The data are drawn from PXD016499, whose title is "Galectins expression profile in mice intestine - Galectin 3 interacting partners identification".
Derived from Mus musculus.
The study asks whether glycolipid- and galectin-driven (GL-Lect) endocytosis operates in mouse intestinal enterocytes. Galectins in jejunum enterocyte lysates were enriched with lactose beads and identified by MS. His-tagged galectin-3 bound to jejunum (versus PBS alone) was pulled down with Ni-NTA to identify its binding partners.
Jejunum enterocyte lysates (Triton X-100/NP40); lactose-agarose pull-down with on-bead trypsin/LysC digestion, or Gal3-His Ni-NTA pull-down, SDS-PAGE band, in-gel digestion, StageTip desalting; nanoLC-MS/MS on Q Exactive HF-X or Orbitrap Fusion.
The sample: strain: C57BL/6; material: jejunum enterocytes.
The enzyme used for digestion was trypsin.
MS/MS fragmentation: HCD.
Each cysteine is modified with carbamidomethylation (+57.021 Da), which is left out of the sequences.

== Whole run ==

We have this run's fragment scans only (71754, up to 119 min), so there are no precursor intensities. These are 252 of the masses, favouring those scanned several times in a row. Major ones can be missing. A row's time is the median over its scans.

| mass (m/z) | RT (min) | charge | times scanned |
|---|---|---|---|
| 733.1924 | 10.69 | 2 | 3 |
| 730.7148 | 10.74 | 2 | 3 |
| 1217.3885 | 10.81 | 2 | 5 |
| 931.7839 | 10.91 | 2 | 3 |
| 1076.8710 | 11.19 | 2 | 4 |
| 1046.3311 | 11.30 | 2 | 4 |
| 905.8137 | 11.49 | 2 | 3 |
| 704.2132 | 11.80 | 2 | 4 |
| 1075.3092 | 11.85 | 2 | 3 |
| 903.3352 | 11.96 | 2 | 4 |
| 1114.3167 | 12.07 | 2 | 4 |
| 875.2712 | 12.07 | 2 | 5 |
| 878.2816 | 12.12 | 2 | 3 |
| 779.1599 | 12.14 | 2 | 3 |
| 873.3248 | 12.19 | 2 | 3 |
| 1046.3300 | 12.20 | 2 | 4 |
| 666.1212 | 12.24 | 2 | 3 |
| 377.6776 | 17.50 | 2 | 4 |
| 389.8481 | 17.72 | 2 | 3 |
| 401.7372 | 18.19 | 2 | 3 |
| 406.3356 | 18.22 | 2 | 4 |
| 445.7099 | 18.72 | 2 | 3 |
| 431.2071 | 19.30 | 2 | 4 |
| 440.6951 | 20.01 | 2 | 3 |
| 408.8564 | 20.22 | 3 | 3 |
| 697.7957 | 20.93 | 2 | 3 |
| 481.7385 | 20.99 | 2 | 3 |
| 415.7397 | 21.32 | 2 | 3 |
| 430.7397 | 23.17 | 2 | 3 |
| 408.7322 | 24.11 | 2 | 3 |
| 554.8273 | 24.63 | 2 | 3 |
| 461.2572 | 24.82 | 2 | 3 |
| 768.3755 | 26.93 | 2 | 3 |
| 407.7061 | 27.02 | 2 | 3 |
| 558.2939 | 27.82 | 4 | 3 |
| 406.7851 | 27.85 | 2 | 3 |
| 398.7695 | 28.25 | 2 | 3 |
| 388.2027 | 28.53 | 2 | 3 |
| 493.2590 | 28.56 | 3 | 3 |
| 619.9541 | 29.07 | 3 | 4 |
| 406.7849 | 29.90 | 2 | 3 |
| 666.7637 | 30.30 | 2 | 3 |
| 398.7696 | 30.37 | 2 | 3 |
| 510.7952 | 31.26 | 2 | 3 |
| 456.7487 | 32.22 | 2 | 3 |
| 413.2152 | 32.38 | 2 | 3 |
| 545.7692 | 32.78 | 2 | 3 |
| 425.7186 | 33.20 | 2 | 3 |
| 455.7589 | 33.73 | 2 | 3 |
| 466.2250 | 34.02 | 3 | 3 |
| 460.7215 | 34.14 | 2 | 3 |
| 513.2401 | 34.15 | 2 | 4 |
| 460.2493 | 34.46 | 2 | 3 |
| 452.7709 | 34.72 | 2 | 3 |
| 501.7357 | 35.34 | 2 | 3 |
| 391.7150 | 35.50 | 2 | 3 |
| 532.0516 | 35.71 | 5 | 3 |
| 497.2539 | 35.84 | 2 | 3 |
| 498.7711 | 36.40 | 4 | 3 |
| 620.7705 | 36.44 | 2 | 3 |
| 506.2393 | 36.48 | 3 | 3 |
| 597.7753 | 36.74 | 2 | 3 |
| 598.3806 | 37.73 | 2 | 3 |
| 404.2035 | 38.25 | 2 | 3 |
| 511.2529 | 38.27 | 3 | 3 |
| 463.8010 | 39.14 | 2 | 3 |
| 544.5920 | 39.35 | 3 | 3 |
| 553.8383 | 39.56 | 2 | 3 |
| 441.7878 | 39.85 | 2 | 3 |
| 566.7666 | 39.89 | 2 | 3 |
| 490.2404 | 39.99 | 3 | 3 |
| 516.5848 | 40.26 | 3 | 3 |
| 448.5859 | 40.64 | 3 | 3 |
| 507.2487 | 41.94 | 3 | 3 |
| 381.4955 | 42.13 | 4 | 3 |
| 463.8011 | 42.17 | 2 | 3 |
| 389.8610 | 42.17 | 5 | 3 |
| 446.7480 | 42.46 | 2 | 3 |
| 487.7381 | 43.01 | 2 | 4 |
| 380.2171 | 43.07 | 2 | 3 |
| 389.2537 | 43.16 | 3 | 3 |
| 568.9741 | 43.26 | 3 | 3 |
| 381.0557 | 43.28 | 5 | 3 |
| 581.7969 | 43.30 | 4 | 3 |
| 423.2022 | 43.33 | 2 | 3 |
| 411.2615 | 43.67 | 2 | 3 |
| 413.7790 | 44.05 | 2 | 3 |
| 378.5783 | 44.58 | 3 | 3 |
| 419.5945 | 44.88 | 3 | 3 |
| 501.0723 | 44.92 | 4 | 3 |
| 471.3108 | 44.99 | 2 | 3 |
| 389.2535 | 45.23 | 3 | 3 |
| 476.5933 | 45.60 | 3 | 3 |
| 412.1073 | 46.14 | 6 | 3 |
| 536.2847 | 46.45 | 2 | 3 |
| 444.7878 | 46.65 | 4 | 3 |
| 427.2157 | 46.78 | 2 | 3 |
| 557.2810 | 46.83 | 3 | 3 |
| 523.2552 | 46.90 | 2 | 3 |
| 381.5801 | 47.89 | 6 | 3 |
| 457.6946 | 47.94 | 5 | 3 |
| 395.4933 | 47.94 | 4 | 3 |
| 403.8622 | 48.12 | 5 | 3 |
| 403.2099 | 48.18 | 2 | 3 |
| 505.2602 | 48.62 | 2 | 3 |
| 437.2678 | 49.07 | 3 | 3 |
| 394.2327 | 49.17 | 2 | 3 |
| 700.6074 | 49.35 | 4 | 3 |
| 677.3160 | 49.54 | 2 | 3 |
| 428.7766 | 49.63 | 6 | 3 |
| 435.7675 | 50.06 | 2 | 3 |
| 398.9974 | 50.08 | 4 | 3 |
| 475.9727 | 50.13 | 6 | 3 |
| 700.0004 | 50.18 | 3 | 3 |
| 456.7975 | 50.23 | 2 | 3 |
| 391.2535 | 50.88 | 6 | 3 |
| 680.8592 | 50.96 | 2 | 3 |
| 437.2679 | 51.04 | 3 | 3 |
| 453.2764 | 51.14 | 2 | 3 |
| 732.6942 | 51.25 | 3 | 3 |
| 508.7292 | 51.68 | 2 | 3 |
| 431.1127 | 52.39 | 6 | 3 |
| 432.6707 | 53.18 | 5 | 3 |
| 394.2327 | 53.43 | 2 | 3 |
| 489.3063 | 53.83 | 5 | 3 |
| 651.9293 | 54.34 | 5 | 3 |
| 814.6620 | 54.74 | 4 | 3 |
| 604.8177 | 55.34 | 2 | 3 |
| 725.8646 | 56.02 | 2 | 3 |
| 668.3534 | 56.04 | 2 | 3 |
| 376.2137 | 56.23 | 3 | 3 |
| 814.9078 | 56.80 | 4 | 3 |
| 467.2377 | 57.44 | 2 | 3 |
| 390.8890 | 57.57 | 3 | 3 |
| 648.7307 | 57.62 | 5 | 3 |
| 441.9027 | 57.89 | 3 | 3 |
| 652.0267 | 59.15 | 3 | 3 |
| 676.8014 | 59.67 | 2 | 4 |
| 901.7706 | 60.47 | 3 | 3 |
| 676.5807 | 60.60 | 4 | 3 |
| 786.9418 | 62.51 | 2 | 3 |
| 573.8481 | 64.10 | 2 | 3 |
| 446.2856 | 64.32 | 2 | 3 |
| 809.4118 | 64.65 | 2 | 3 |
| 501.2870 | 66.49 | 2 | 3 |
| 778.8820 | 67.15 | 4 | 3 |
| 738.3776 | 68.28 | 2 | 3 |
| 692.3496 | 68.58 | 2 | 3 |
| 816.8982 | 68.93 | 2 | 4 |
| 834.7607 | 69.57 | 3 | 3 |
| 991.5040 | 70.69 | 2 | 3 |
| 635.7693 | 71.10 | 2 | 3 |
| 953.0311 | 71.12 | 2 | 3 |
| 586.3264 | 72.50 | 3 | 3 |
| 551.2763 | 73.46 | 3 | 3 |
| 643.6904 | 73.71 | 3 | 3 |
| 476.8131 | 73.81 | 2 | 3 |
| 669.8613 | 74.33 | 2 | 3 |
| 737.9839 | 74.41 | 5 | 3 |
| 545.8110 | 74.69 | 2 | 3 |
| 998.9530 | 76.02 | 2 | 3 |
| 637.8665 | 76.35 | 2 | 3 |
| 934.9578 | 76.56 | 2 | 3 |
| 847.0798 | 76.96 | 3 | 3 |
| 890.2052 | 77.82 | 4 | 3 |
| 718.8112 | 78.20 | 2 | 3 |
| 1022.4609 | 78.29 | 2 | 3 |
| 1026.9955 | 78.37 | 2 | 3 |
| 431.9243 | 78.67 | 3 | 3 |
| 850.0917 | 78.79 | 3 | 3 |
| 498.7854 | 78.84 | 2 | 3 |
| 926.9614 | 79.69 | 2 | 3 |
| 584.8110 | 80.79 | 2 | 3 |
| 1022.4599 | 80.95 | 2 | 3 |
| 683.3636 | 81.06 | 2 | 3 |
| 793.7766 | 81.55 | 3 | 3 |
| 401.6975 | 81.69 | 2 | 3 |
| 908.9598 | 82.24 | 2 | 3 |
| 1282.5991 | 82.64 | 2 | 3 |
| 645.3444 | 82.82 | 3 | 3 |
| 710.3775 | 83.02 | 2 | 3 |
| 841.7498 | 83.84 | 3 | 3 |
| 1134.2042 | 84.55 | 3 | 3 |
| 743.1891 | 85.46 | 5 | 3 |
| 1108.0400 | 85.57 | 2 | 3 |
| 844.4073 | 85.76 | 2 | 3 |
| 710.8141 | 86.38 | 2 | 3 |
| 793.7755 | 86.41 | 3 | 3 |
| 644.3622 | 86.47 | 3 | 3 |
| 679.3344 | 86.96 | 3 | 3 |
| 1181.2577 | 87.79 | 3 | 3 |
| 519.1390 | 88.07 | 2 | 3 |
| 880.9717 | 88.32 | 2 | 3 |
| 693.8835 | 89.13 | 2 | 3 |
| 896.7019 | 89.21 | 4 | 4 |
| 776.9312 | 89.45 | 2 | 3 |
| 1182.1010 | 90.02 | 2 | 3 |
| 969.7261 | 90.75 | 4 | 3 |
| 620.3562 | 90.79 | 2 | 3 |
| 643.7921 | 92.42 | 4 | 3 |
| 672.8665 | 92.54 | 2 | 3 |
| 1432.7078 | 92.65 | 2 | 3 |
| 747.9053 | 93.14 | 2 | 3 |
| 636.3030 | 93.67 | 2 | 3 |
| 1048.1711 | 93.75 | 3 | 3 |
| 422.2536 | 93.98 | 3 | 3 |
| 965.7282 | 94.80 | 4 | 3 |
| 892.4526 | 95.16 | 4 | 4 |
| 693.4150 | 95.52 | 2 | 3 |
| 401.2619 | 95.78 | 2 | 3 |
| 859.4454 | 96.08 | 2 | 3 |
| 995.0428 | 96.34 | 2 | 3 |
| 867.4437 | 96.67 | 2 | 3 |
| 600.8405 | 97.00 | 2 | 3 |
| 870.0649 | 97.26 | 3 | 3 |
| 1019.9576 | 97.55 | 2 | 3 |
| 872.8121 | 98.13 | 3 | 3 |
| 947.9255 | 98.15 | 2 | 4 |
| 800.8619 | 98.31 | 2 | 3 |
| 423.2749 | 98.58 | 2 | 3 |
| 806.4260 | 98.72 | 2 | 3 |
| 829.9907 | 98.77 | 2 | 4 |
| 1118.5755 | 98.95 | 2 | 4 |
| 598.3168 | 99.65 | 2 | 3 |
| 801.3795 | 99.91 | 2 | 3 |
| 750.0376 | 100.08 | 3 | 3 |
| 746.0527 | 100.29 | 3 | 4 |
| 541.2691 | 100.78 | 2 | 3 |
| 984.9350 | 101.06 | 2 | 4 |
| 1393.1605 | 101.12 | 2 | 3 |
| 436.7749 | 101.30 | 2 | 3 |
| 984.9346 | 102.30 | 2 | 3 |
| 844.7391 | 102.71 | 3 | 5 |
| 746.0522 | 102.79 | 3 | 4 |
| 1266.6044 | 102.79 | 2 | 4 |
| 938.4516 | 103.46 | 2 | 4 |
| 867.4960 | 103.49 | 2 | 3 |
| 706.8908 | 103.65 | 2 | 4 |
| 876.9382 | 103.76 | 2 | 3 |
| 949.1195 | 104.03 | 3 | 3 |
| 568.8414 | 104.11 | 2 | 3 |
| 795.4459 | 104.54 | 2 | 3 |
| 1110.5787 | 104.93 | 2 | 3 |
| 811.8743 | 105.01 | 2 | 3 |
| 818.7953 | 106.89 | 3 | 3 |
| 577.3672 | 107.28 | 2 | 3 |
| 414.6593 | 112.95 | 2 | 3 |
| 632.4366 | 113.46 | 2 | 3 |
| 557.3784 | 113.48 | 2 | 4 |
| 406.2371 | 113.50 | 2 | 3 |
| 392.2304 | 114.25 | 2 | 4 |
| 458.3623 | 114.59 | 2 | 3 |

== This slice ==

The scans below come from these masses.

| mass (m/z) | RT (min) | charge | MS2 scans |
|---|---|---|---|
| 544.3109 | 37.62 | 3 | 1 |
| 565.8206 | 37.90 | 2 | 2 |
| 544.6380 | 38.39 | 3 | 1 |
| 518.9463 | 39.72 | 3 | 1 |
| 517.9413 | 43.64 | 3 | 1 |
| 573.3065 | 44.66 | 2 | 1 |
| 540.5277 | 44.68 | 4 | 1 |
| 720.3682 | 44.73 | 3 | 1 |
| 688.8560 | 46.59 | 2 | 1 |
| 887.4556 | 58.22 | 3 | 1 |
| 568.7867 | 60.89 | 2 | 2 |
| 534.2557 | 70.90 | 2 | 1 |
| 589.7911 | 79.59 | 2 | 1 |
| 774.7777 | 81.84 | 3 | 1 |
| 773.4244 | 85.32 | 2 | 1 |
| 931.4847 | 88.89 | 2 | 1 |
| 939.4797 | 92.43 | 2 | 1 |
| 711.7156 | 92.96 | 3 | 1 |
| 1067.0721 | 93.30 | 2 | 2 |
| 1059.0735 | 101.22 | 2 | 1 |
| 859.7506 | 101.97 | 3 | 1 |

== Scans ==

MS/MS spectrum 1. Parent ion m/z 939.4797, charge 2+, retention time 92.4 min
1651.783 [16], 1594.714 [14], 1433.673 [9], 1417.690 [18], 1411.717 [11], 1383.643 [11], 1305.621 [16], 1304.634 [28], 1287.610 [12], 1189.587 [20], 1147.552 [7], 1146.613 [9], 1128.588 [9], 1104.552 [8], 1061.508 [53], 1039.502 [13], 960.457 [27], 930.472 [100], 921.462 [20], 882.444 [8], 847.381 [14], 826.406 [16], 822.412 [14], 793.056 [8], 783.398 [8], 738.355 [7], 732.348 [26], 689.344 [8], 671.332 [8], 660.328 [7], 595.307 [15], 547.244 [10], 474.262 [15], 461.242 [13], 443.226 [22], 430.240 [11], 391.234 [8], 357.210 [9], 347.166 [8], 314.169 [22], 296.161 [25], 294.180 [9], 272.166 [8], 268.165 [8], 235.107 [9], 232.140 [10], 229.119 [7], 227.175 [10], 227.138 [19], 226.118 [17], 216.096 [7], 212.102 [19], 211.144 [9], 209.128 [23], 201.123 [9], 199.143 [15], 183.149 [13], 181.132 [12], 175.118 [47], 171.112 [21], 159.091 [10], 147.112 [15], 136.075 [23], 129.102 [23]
Interpreted peaks:
175.118	y1
474.262	y4
732.348	y6
847.381	y7
960.457	y8
1061.508	y9
1189.587	y10
595.307	y10^2
1304.634	y11
1417.690	y12
1651.783	y14
826.406	y14^2
227.138	b2
314.169	b3
461.242	b4
689.344	b6
1146.613	b10
738.355	b13^2
1287.610	y11-17
209.128	b2-18
296.161	b3-18
443.226	b4-18
671.332	b6-18
1128.588	b10-18
199.143	a2
930.472	prec-18^2
201.123	internal-LD-28
229.119	internal-LD
235.107	internal-SF
357.210	internal-LDK
Possible identities: {"(ac)-IASFLDKTLDEEALDR": "80%", "none of these": "20%"}

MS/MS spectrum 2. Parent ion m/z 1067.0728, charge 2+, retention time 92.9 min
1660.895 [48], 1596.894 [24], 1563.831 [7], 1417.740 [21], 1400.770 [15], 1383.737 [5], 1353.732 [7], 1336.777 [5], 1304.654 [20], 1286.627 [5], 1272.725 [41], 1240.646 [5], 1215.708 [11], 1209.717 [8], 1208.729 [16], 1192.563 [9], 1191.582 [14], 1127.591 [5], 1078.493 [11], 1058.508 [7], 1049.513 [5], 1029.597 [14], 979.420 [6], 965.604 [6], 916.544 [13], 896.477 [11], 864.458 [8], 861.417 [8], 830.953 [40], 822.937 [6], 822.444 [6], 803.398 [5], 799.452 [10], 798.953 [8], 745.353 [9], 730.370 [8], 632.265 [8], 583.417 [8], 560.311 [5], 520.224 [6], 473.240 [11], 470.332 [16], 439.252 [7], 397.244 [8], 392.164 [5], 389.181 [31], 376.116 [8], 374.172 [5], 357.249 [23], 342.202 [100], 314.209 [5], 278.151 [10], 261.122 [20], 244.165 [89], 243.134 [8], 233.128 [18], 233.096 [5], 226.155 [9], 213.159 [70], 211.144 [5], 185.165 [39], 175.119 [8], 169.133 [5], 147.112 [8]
Interpreted peaks:
147.112	y1
244.165	y2
357.249	y3
470.332	y4
583.417	y5
916.544	y8
1215.708	y11
1272.725	y12
1400.770	y13
1563.831	y14
1660.895	y15
830.953	y15^2
896.477	y16^2
213.159	b2
342.202	b3
473.240	b4
861.417	b7
226.155	y2-18
1208.729	y12-64
1336.777	y13-64
1383.737	y13-17
1596.894	y15-64
798.953	y15-64^2
822.444	y15-17^2
185.165	a2
314.209	a3
211.144	internal-LP
233.128	internal-PY-28
243.134	internal-LE
261.122	internal-PY
374.172	internal-LEM
389.181	internal-PYQ
392.164	internal-MPY
520.224	internal-MPYQ
632.265	internal-PYQGGE
799.452	y15-64^2+i
Possible identities: {"VLEMPYQGGELSM(ox)VILLPK": "99%"}

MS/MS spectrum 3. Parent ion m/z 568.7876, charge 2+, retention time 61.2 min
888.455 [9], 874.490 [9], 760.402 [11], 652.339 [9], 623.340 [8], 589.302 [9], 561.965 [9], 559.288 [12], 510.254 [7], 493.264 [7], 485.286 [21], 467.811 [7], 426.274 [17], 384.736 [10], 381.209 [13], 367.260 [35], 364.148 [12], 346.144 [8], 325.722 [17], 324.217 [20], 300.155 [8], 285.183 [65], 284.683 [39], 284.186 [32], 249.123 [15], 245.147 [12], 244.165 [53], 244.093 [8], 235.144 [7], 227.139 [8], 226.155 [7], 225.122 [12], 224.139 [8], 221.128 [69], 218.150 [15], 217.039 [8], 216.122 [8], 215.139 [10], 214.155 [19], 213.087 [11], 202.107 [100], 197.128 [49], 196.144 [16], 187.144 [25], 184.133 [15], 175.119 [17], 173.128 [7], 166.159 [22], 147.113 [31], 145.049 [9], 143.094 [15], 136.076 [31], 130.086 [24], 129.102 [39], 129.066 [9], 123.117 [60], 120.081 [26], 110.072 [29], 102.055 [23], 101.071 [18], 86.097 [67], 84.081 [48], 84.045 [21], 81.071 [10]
Interpreted peaks:
147.113	y1
244.165	y2
589.302	y5
888.455	y8
249.123	b2
364.148	b3
129.102	y1-18
130.086	y1-17
226.155	y2-18
227.139	y2-17
221.128	a2
300.155	internal-DAI
346.144	internal-VMD
84.081	Imm-K-17
86.097	Imm-L/I
120.081	Imm-F
Possible identities: {"TFDAIVMDPK": "99%"}

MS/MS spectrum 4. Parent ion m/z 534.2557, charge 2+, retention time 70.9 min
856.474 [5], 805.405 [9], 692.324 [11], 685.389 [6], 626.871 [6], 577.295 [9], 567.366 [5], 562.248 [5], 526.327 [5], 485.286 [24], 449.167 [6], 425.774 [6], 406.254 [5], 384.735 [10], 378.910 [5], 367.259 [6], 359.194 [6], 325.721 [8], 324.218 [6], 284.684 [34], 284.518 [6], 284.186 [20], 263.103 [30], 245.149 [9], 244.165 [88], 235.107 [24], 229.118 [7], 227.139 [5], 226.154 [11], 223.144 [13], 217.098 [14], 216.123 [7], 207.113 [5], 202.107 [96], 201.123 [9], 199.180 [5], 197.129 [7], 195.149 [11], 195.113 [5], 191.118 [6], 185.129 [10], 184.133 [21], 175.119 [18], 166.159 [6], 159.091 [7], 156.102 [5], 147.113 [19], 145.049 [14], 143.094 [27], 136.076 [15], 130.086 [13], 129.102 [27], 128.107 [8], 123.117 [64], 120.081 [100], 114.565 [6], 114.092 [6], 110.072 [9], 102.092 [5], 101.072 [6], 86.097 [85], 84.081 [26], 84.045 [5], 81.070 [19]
Interpreted peaks:
147.113	y1
244.165	y2
359.194	y3
577.295	y5
692.324	y6
805.405	y7
263.103	b2
562.248	b5
129.102	y1-18
130.086	y1-17
226.154	y2-18
227.139	y2-17
235.107	a2
449.167	internal-DAFD
84.081	Imm-K-17
86.097	Imm-L/I
120.081	Imm-F
Possible identities: {"FDIDAFDPK": "99%"}

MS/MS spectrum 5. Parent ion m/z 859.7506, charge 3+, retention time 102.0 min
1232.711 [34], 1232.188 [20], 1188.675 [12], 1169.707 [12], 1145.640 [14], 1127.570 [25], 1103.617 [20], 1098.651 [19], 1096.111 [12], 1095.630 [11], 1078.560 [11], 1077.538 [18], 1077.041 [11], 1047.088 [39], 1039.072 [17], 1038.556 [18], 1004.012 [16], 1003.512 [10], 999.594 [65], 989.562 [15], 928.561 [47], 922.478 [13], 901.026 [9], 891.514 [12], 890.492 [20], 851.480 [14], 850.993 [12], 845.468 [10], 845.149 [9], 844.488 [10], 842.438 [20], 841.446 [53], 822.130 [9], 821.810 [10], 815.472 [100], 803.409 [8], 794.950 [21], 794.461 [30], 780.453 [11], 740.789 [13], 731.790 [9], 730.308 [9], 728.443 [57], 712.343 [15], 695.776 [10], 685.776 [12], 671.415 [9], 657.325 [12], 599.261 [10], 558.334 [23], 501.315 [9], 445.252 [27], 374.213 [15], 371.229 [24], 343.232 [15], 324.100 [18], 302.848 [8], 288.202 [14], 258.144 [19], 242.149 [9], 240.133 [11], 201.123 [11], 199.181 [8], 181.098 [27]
Interpreted peaks:
374.213	y3
445.252	y4
558.334	y5
671.415	y6
728.443	y7
815.472	y8
928.561	y9
999.594	y10
1098.651	y11
1169.707	y12
1003.512	y20^2
1077.041	y21^2
1127.570	y22^2
324.100	b2
240.133	internal-LSG-18
242.149	internal-AAV
258.144	internal-LSG
371.229	internal-VALS
1004.012	y20^2+i
1077.538	y21^2+i
Possible identities: {"YCTFNDDIQGTAAVALSGLLAAQR and a sodium ion in place of a proton (+21.982 Da), position not fixed by the fragments": "90%"}

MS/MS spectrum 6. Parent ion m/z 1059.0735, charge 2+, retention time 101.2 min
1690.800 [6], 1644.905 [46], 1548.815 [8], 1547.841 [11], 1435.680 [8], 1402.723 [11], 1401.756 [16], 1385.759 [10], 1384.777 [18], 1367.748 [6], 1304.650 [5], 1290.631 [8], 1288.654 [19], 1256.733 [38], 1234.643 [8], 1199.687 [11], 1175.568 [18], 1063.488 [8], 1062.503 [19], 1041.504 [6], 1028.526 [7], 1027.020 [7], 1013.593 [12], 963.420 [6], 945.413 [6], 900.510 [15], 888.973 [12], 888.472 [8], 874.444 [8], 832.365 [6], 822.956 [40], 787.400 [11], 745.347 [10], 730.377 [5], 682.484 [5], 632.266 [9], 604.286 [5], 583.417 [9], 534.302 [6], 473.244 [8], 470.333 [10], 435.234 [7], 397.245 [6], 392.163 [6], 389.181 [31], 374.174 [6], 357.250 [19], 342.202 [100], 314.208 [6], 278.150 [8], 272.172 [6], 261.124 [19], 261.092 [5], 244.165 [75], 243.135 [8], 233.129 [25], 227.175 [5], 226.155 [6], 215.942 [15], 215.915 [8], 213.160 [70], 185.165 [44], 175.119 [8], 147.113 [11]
Against scan 2, this peptide measures about 16.00 Da lighter. Recurring here: that scan's b2, b3, b4, y1, y2, y3, y4 and y5. Moved by the same mass, divided by the ion's charge: scan 2's y12 to 1256.733, y13 to 1384.777, y14 to 1547.841, y15 to 1644.905, y15^2 to 822.956.
Interpreted peaks:
147.113	y1
244.165	y2
357.250	y3
470.333	y4
583.417	y5
682.484	y6
1256.733	y12
1384.777	y13
1547.841	y14
1644.905	y15
822.956	y15^2
888.472	y16^2
213.160	b2
342.202	b3
473.244	b4
226.155	y2-18
1367.748	y13-17
185.165	a2
314.208	a3
227.175	internal-IL
233.129	internal-PY-28
243.135	internal-LE
261.092	internal-EM
261.124	internal-PY
374.174	internal-LEM
389.181	internal-PYQ
392.163	internal-MPY
632.266	internal-PYQGGE
888.973	y16^2+i
Possible identities: {"VLEMPYQGGELSMVILLPK": "99%"}

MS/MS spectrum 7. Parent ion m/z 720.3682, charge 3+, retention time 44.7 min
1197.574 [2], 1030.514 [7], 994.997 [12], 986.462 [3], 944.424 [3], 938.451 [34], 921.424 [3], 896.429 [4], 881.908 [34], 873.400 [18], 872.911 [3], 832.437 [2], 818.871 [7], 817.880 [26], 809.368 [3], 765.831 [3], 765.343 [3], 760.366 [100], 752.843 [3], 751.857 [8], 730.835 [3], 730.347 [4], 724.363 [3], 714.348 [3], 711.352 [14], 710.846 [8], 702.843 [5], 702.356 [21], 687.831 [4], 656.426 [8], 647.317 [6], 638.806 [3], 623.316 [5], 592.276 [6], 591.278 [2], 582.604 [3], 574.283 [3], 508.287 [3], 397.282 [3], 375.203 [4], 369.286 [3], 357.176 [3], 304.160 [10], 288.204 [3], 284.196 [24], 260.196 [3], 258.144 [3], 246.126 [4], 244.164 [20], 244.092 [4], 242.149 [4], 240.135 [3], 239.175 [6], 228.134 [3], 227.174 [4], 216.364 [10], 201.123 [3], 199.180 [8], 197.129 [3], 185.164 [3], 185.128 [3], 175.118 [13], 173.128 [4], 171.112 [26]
Interpreted peaks:
175.118	y1
304.160	y2
647.317	y9^2
760.366	y11^2
817.880	y12^2
881.908	y13^2
938.451	y14^2
994.997	y15^2
1030.514	y16^2
171.112	b2
284.196	b3
397.282	b4
638.806	y9-17^2
751.857	y11-17^2
809.368	y12-17^2
872.911	y13-18^2
873.400	y13-17^2
369.286	a4
185.128	internal-AL
199.180	internal-LL-28
227.174	internal-LL
240.135	internal-KE-18
242.149	internal-LQ
244.092	internal-QD
258.144	internal-KE
357.176	internal-LQD
Possible identities: {"VALLQDPEFYEHRKEER": "99%"}

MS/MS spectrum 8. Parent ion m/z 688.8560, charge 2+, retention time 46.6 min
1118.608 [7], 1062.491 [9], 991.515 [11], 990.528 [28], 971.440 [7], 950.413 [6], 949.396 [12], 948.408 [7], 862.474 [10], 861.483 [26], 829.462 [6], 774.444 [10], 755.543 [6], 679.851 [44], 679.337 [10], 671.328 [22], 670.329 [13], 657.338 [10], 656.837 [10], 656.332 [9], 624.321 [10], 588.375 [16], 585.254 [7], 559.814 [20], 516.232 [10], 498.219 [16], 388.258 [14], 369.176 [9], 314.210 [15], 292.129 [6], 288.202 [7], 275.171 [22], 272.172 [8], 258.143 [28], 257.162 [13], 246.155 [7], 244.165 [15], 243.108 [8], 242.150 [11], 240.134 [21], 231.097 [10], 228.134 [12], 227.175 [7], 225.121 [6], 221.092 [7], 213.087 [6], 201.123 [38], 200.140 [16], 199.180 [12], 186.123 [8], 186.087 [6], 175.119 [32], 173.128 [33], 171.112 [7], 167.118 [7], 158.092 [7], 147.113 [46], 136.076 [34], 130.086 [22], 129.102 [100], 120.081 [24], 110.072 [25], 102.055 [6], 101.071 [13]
Interpreted peaks:
147.113	y1
275.171	y2
388.258	y3
588.375	y5
774.444	y6
861.483	y7
990.528	y8
1118.608	y9
559.814	y9^2
516.232	b4
129.102	y1-18
130.086	y1-17
257.162	y2-18
258.143	y2-17
369.176	b3-18
498.219	b4-18
585.254	b5-18
971.440	b8-18
102.055	a1
231.097	a2
679.851	prec-18^2
314.210	internal-SLL
101.071	Imm-Q
Possible identities: {"EEKESWSLLQK": "99%"}

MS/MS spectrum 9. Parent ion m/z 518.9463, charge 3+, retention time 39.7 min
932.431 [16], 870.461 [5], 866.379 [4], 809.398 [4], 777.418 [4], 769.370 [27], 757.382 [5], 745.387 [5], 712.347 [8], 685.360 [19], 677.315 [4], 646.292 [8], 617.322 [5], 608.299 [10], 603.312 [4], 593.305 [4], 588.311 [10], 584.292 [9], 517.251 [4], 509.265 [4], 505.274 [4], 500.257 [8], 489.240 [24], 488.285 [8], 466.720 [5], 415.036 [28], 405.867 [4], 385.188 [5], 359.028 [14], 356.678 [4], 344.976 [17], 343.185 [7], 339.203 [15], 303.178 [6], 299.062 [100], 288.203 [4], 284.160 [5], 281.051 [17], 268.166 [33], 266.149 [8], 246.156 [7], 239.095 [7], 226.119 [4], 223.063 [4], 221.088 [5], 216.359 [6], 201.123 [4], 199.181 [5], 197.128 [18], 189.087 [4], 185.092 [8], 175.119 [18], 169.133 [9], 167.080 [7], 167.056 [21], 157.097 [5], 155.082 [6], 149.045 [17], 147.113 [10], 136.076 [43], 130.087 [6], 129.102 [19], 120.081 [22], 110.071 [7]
Interpreted peaks:
175.119	y1
303.178	y3
489.240	y5
588.311	y6
685.360	y7
343.185	y7^2
757.382	b7
870.461	b8
189.087	a2
Possible identities: {"TDQGIKNLPVGEAGR": "90%"}

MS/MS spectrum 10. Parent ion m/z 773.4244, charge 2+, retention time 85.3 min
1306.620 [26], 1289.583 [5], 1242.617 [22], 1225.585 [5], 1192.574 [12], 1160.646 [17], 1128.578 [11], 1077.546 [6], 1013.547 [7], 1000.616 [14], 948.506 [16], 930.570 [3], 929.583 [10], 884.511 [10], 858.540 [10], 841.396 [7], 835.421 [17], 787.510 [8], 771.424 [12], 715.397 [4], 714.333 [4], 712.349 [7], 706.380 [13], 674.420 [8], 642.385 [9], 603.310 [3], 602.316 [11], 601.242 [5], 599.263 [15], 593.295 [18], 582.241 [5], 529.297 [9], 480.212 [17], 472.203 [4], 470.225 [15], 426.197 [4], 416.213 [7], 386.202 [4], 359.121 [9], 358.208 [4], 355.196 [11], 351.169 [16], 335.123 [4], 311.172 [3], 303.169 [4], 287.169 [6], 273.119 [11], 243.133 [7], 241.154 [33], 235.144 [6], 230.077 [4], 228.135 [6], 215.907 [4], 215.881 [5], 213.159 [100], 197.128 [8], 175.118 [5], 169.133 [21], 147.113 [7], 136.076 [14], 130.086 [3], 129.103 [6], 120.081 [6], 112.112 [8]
Interpreted peaks:
175.118	y1
674.420	y6
787.510	y7
858.540	y8
929.583	y9
1000.616	y10
1160.646	y11
273.119	b3
386.202	b4
599.263	b6-18
358.208	a4
Possible identities: {"SANLCAAALATILTR": "90%"}

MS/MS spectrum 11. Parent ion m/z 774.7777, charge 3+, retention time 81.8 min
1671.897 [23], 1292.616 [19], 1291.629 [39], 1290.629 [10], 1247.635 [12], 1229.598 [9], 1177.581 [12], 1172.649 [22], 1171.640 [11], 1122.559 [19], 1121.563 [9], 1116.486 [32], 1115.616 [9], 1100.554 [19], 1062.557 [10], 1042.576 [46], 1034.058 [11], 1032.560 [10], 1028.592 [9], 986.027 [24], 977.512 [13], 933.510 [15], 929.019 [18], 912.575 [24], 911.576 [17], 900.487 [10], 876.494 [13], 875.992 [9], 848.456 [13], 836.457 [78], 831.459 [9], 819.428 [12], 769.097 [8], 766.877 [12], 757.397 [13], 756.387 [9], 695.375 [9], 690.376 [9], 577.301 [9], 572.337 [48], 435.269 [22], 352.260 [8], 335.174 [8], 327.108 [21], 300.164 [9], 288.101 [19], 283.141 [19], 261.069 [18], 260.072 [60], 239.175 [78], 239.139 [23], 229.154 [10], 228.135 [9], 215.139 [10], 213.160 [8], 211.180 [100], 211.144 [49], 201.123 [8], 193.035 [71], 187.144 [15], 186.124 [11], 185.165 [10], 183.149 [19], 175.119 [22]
Interpreted peaks:
572.337	y5
1100.554	y9
1247.635	y10
1671.897	y14
836.457	y14^2
900.487	y15^2
929.019	y16^2
986.027	y17^2
1042.576	y18^2
239.175	b2
352.260	b3
875.992	b15^2
977.512	y17-17^2
1034.058	y18-17^2
211.180	a2
769.097	prec-17^3
300.164	internal-NGK
876.494	b15^2+i
Possible identities: {"(+26)-LVINGKPITIFQERDPTNIK": "35%", "none of these": "65%"}

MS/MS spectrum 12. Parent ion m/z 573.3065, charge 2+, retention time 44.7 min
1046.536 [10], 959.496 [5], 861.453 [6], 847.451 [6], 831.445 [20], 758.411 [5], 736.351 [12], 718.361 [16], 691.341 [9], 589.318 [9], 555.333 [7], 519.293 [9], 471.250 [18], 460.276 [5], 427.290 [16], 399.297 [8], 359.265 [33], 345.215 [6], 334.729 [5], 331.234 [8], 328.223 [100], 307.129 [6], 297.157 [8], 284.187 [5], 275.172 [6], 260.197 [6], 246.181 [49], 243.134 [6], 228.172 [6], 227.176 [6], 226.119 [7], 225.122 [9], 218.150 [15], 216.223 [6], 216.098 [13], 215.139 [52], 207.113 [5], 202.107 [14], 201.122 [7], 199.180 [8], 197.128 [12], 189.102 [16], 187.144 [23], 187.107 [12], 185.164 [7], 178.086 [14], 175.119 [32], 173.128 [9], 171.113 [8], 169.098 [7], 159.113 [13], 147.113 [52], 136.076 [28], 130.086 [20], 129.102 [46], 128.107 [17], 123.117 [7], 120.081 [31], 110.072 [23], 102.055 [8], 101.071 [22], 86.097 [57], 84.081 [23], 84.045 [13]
Interpreted peaks:
147.113	y1
218.150	y2
331.234	y3
460.276	y4
589.318	y5
718.361	y6
831.445	y7
959.496	y8
1046.536	y9
187.107	b2
129.102	y1-18
130.086	y1-17
201.122	y2-17
471.250	y8-18^2
169.098	b2-18
297.157	b3-18
159.113	a2
84.045	Imm-E-18
84.081	Imm-K-17
86.097	Imm-L/I
101.071	Imm-Q
102.055	Imm-E
Possible identities: {"VSQLEEELAK": "99%"}

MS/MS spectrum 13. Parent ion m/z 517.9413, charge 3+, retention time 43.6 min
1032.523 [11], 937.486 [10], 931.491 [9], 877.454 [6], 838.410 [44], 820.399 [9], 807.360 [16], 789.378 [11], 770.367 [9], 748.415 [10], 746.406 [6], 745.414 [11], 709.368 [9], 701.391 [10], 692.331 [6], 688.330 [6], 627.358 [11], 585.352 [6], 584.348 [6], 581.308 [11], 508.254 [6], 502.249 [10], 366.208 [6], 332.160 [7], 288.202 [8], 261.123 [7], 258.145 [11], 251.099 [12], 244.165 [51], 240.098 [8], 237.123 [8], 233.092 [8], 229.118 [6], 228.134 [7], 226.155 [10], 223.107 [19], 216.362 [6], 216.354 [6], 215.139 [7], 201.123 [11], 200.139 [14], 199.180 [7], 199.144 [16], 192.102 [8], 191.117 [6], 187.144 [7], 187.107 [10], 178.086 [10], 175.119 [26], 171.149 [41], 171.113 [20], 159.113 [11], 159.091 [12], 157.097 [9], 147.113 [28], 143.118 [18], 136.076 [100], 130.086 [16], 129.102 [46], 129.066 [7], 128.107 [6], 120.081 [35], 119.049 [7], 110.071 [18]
Interpreted peaks:
147.113	y1
244.165	y2
745.414	y7
931.491	y8
1032.523	y9
251.099	b2
129.102	y1-18
130.086	y1-17
226.155	y2-18
508.254	y9-17^2
233.092	b2-18
332.160	b3-18
789.378	b7-18
223.107	a2
258.145	internal-SVA
110.071	Imm-H
136.076	Imm-Y
159.091	Imm-W
Possible identities: {"YSVAVTWGGHHIPK": "90%"}
Probably mixed in: VVEQGMFVK (2+, m/z 518.78): b2 199.144, y5 581.308, y6 709.368, y7 838.410, y8 937.486

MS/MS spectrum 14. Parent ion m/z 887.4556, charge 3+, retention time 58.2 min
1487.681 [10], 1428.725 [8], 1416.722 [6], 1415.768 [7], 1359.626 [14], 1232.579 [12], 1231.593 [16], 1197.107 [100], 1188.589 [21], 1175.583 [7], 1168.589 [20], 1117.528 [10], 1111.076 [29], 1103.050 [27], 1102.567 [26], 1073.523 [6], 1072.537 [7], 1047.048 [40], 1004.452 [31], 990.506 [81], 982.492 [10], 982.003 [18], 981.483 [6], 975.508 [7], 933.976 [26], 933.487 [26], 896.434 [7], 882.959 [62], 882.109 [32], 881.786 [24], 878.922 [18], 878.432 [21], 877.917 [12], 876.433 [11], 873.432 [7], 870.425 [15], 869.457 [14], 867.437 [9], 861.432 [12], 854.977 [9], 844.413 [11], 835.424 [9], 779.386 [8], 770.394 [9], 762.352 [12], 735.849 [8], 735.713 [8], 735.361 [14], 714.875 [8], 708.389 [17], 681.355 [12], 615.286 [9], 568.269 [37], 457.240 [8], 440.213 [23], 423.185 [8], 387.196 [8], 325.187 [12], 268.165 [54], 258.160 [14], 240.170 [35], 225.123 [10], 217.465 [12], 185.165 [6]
Interpreted peaks:
975.508	y7
1415.768	y11
708.389	y11^2
882.959	y14^2
933.487	y15^2
990.506	y16^2
1047.048	y17^2
1111.076	y18^2
1168.589	y19^2
1197.107	y20^2
268.165	b2
325.187	b3
440.213	b4
568.269	b5
681.355	b6
896.434	b8
982.003	y16-17^2
1102.567	y18-17^2
1188.589	y20-17^2
423.185	b4-17
878.432	b8-18
770.394	b14-17^2
240.170	a2
881.786	prec-17^3
457.240	internal-QINT
Possible identities: {"(+26)-LQGDQINTPHDVLVEYQQRPQR": "40%", "none of these": "60%"}

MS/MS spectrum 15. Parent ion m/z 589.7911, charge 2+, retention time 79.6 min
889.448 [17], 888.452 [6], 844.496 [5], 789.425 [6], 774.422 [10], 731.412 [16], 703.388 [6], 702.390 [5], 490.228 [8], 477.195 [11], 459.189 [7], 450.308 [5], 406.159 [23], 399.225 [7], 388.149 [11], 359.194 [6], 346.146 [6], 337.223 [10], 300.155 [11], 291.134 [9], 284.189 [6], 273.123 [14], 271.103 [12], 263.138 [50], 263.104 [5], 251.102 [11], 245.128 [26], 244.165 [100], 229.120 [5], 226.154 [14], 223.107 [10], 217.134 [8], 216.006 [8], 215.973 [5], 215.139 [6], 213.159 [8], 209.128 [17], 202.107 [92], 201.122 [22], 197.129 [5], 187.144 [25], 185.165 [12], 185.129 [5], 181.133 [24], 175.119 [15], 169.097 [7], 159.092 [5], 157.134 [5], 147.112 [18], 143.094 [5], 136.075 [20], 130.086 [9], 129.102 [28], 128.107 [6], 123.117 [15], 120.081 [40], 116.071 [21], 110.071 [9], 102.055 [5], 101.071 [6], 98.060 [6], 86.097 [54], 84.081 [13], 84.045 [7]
Relative to scan 3, the neutral mass is about 42.01 Da heavier. Shared peaks include scan 3's y1, y2 and y8. Shifted by that mass: scan 3's b2 to 291.134, b3 to 406.159.
Interpreted peaks:
147.112	y1
244.165	y2
359.194	y3
490.228	y4
702.390	y6
888.452	y8
291.134	b2
406.159	b3
477.195	b4
129.102	y1-18
130.086	y1-17
226.154	y2-18
273.123	b2-18
388.149	b3-18
459.189	b4-18
116.071	a1
263.138	a2
157.134	internal-AI-28
185.129	internal-AI
185.165	internal-IV-28
213.159	internal-IV
263.104	internal-FD
300.155	internal-DAI
399.225	internal-DAIV
84.081	Imm-K-17
86.097	Imm-L/I
120.081	Imm-F
Possible identities: {"(ac)-TFDAIVMDPK": "85%", "none of these": "15%"}

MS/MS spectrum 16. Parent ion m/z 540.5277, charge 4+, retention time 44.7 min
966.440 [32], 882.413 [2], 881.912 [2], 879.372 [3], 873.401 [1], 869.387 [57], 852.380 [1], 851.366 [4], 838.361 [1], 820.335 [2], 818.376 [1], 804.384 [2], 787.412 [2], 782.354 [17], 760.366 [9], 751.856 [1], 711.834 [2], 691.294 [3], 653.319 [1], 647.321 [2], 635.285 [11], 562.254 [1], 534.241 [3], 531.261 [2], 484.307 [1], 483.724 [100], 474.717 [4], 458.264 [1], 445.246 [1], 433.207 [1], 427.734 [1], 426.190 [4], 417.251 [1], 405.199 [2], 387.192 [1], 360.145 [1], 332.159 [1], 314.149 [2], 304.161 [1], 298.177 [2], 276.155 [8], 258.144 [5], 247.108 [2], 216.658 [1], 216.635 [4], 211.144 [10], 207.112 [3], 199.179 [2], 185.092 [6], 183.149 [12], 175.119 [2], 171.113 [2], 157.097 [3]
Same neutral mass as scan 7, at another charge and at about the same time. The peaks in common include scan 7's b2, y1, y2, y9^2, y11^2 and y13^2.
Interpreted peaks:
175.119	y1
304.161	y2
433.207	y3
427.734	y6^2
647.321	y9^2
760.366	y11^2
881.912	y13^2
171.113	b2
751.856	y11-17^2
873.401	y13-17^2
882.413	y13^2+i
Possible identities: {"VALLQDPEFYEHRKEER": "90%"}
Probably mixed in: LPSFTEEEK (2+, m/z 540.27): b2 211.144, y2 276.155, b3 298.177, y3 405.199, b4 445.246, y4 534.241, y5 635.285, y6 782.354, b7 804.384, y7 869.387, y8 966.440

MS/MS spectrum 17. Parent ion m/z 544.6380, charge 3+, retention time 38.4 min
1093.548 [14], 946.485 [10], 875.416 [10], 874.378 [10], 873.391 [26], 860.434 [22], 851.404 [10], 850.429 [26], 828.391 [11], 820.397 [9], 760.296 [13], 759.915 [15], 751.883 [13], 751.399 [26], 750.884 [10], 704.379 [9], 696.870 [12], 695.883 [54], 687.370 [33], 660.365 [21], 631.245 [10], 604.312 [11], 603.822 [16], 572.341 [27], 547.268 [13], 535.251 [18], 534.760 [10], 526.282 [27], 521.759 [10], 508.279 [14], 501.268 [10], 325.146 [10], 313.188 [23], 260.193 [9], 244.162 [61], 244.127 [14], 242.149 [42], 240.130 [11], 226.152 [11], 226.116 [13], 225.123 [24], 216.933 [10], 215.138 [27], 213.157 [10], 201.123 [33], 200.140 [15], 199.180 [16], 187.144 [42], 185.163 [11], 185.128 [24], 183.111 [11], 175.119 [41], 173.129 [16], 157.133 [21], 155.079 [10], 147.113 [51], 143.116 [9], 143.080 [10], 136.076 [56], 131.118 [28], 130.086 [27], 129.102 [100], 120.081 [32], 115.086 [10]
Interpreted peaks:
147.113	y1
244.162	y2
572.341	y5
687.370	y6
850.429	y7
1093.548	y9
603.822	y10^2
660.365	y11^2
695.883	y12^2
759.915	y13^2
242.149	b2
313.188	b3
129.102	y1-18
130.086	y1-17
751.399	y13-17^2
225.123	b2-17
136.076	Imm-Y
Possible identities: {"IQALLDKYN(deam)AEKPK": "99%"}

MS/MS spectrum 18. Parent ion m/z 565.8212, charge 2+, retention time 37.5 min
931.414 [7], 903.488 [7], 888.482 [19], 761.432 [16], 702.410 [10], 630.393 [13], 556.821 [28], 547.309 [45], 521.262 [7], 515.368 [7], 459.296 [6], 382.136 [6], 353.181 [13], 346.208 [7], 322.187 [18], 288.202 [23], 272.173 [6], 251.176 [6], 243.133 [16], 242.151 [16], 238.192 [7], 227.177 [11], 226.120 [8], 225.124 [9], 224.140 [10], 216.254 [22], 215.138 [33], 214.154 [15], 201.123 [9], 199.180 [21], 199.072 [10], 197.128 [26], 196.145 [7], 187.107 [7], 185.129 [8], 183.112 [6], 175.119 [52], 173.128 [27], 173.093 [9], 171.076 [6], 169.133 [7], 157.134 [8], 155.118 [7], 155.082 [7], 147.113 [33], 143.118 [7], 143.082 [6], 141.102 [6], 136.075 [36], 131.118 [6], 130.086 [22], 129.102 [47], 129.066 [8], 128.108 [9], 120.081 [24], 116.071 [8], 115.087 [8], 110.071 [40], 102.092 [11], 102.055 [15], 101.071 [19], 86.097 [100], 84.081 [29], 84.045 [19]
Interpreted peaks:
147.113	y1
515.368	y4
630.393	y5
761.432	y6
242.151	b2
129.102	y1-18
130.086	y1-17
224.140	b2-18
225.124	b2-17
353.181	b3-17
101.071	a1
214.154	a2
556.821	prec-18^2
84.045	Imm-Q-17
84.081	Imm-K-17
86.097	Imm-L/I
Possible identities: {"QLQMDVIRK": "99%"}
Probably mixed in: IEGEGSVLQAK (2+, m/z 565.81): b2 243.133, y3 346.208, y4 459.296, y7 702.410, y9 888.482

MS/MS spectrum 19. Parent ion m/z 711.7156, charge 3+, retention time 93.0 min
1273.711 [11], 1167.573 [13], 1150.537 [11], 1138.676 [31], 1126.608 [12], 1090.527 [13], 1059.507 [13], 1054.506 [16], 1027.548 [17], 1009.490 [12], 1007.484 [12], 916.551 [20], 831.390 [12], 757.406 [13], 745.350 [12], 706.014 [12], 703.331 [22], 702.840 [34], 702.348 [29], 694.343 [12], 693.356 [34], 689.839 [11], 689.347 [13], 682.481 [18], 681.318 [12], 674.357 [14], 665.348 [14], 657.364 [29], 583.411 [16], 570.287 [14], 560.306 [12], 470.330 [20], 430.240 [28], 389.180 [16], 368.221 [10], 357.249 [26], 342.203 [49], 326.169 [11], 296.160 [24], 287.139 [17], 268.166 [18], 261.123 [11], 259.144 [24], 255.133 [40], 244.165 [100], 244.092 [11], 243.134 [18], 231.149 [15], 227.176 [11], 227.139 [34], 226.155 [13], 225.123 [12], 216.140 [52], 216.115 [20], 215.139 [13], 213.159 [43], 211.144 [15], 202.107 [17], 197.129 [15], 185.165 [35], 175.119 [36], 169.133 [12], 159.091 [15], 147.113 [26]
Same neutral mass as scan 2, at another charge and at about the same time. The peaks in common include scan 2's b2, b3, y1, y2, y3, y4, y5 and y8.
Interpreted peaks:
147.113	y1
244.165	y2
357.249	y3
470.330	y4
583.411	y5
682.481	y6
916.551	y8
213.159	b2
342.203	b3
570.287	b5
226.155	y2-18
227.139	y2-17
185.165	a2
244.092	internal-GGE
389.180	internal-PYQ
Possible identities: {"VLEMPYQGGELSM(ox)VILLPK": "99%"}

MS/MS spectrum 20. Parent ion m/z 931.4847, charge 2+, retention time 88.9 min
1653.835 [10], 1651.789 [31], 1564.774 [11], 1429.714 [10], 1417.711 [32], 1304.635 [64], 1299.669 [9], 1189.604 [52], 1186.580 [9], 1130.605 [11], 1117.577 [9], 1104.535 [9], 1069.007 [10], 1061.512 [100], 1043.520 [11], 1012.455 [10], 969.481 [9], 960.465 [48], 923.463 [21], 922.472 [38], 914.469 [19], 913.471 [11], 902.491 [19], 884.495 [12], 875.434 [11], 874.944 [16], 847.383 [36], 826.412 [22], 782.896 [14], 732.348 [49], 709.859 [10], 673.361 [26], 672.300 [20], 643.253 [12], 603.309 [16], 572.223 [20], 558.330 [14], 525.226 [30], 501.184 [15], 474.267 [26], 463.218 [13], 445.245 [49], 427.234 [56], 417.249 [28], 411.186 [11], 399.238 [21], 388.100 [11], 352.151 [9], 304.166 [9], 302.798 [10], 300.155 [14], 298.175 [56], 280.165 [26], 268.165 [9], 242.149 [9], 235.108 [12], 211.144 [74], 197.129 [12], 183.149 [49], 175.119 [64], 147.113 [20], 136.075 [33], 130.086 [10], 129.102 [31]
Interpreted peaks:
175.119	y1
474.267	y4
603.309	y5
732.348	y6
847.383	y7
960.465	y8
1061.512	y9
1189.604	y10
1304.635	y11
1417.711	y12
1564.774	y13
782.896	y13^2
826.412	y14^2
211.144	b2
298.175	b3
445.245	b4
558.330	b5
673.361	b6
902.491	b8
1130.605	b10
280.165	b3-18
427.234	b4-18
884.495	b8-18
183.149	a2
417.249	a4
922.472	prec-18^2
235.108	internal-SF
300.155	internal-ALD
463.218	internal-SFLD
Possible identities: {"(+26)-IASFLDKTLDEEALDR": "85%", "none of these": "15%"}

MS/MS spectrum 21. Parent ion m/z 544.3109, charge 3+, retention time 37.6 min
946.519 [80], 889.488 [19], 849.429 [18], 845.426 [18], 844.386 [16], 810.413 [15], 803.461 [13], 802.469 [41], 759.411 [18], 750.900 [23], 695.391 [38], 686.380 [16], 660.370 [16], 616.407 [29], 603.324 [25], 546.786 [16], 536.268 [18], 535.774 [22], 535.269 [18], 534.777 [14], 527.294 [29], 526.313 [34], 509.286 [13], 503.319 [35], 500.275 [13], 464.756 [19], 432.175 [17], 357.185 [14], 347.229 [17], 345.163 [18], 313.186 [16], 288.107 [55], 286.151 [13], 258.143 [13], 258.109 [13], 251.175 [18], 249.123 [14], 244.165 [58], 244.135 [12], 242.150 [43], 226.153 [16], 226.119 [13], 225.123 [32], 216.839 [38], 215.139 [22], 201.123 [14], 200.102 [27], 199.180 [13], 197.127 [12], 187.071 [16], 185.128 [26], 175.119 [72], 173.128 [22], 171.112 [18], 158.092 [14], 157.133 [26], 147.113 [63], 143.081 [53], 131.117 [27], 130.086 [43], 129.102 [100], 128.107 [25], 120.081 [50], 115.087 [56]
Against scan 17, this peptide measures about 0.98 Da lighter. Recurring here: scan 17's b2, b3, y1 and y2. Moved by the same mass, divided by the ion's charge: scan 17's y6 to 686.380, y10^2 to 603.324, y12^2 to 695.391, y13^2 to 759.411.
Interpreted peaks:
147.113	y1
244.165	y2
686.380	y6
546.786	y9^2
603.324	y10^2
695.391	y12^2
759.411	y13^2
242.150	b2
313.186	b3
129.102	y1-18
130.086	y1-17
226.153	y2-18
750.900	y13-17^2
225.123	b2-17
464.756	b8-17^2
Possible identities: {"IQALLDKYNAEKPK": "99%"}
Probably mixed in: AAGSGELGVTVK (2+, m/z 544.80): b2 143.081, b3 200.102, y3 347.229, y5 503.319, y10 946.519

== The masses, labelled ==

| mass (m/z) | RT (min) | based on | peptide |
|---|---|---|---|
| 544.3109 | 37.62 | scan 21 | IQALLDKYNAEKPK |
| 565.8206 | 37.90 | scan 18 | QLQMDVIRK |
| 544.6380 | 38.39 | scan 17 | IQALLDKYN(deam)AEKPK |
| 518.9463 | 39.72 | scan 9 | TDQGIKNLPVGEAGR |
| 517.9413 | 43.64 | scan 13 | YSVAVTWGGHHIPK |
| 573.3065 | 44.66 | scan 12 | VSQLEEELAK |
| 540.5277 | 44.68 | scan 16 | VALLQDPEFYEHRKEER |
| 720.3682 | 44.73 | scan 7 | VALLQDPEFYEHRKEER |
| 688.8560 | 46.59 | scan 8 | EEKESWSLLQK |
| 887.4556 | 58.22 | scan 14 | (+26)-LQGDQINTPHDVLVEYQQRPQR (only a guess) |
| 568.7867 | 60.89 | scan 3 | TFDAIVMDPK |
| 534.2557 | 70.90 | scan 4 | FDIDAFDPK |
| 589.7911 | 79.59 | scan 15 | (ac)-TFDAIVMDPK |
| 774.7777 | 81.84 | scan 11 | (+26)-LVINGKPITIFQERDPTNIK (only a guess) |
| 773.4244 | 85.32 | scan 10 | SANLCAAALATILTR |
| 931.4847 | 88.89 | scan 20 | (+26)-IASFLDKTLDEEALDR |
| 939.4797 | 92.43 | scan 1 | (ac)-IASFLDKTLDEEALDR (uncertain) |
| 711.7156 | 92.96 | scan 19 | VLEMPYQGGELSM(ox)VILLPK |
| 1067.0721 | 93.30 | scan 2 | VLEMPYQGGELSM(ox)VILLPK |
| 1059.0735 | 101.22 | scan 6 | VLEMPYQGGELSMVILLPK |
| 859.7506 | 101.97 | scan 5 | YCTFNDDIQGTAAVALSGLLAAQR, carrying a sodium ion in place of a proton (+21.982 Da) at an undetermined site |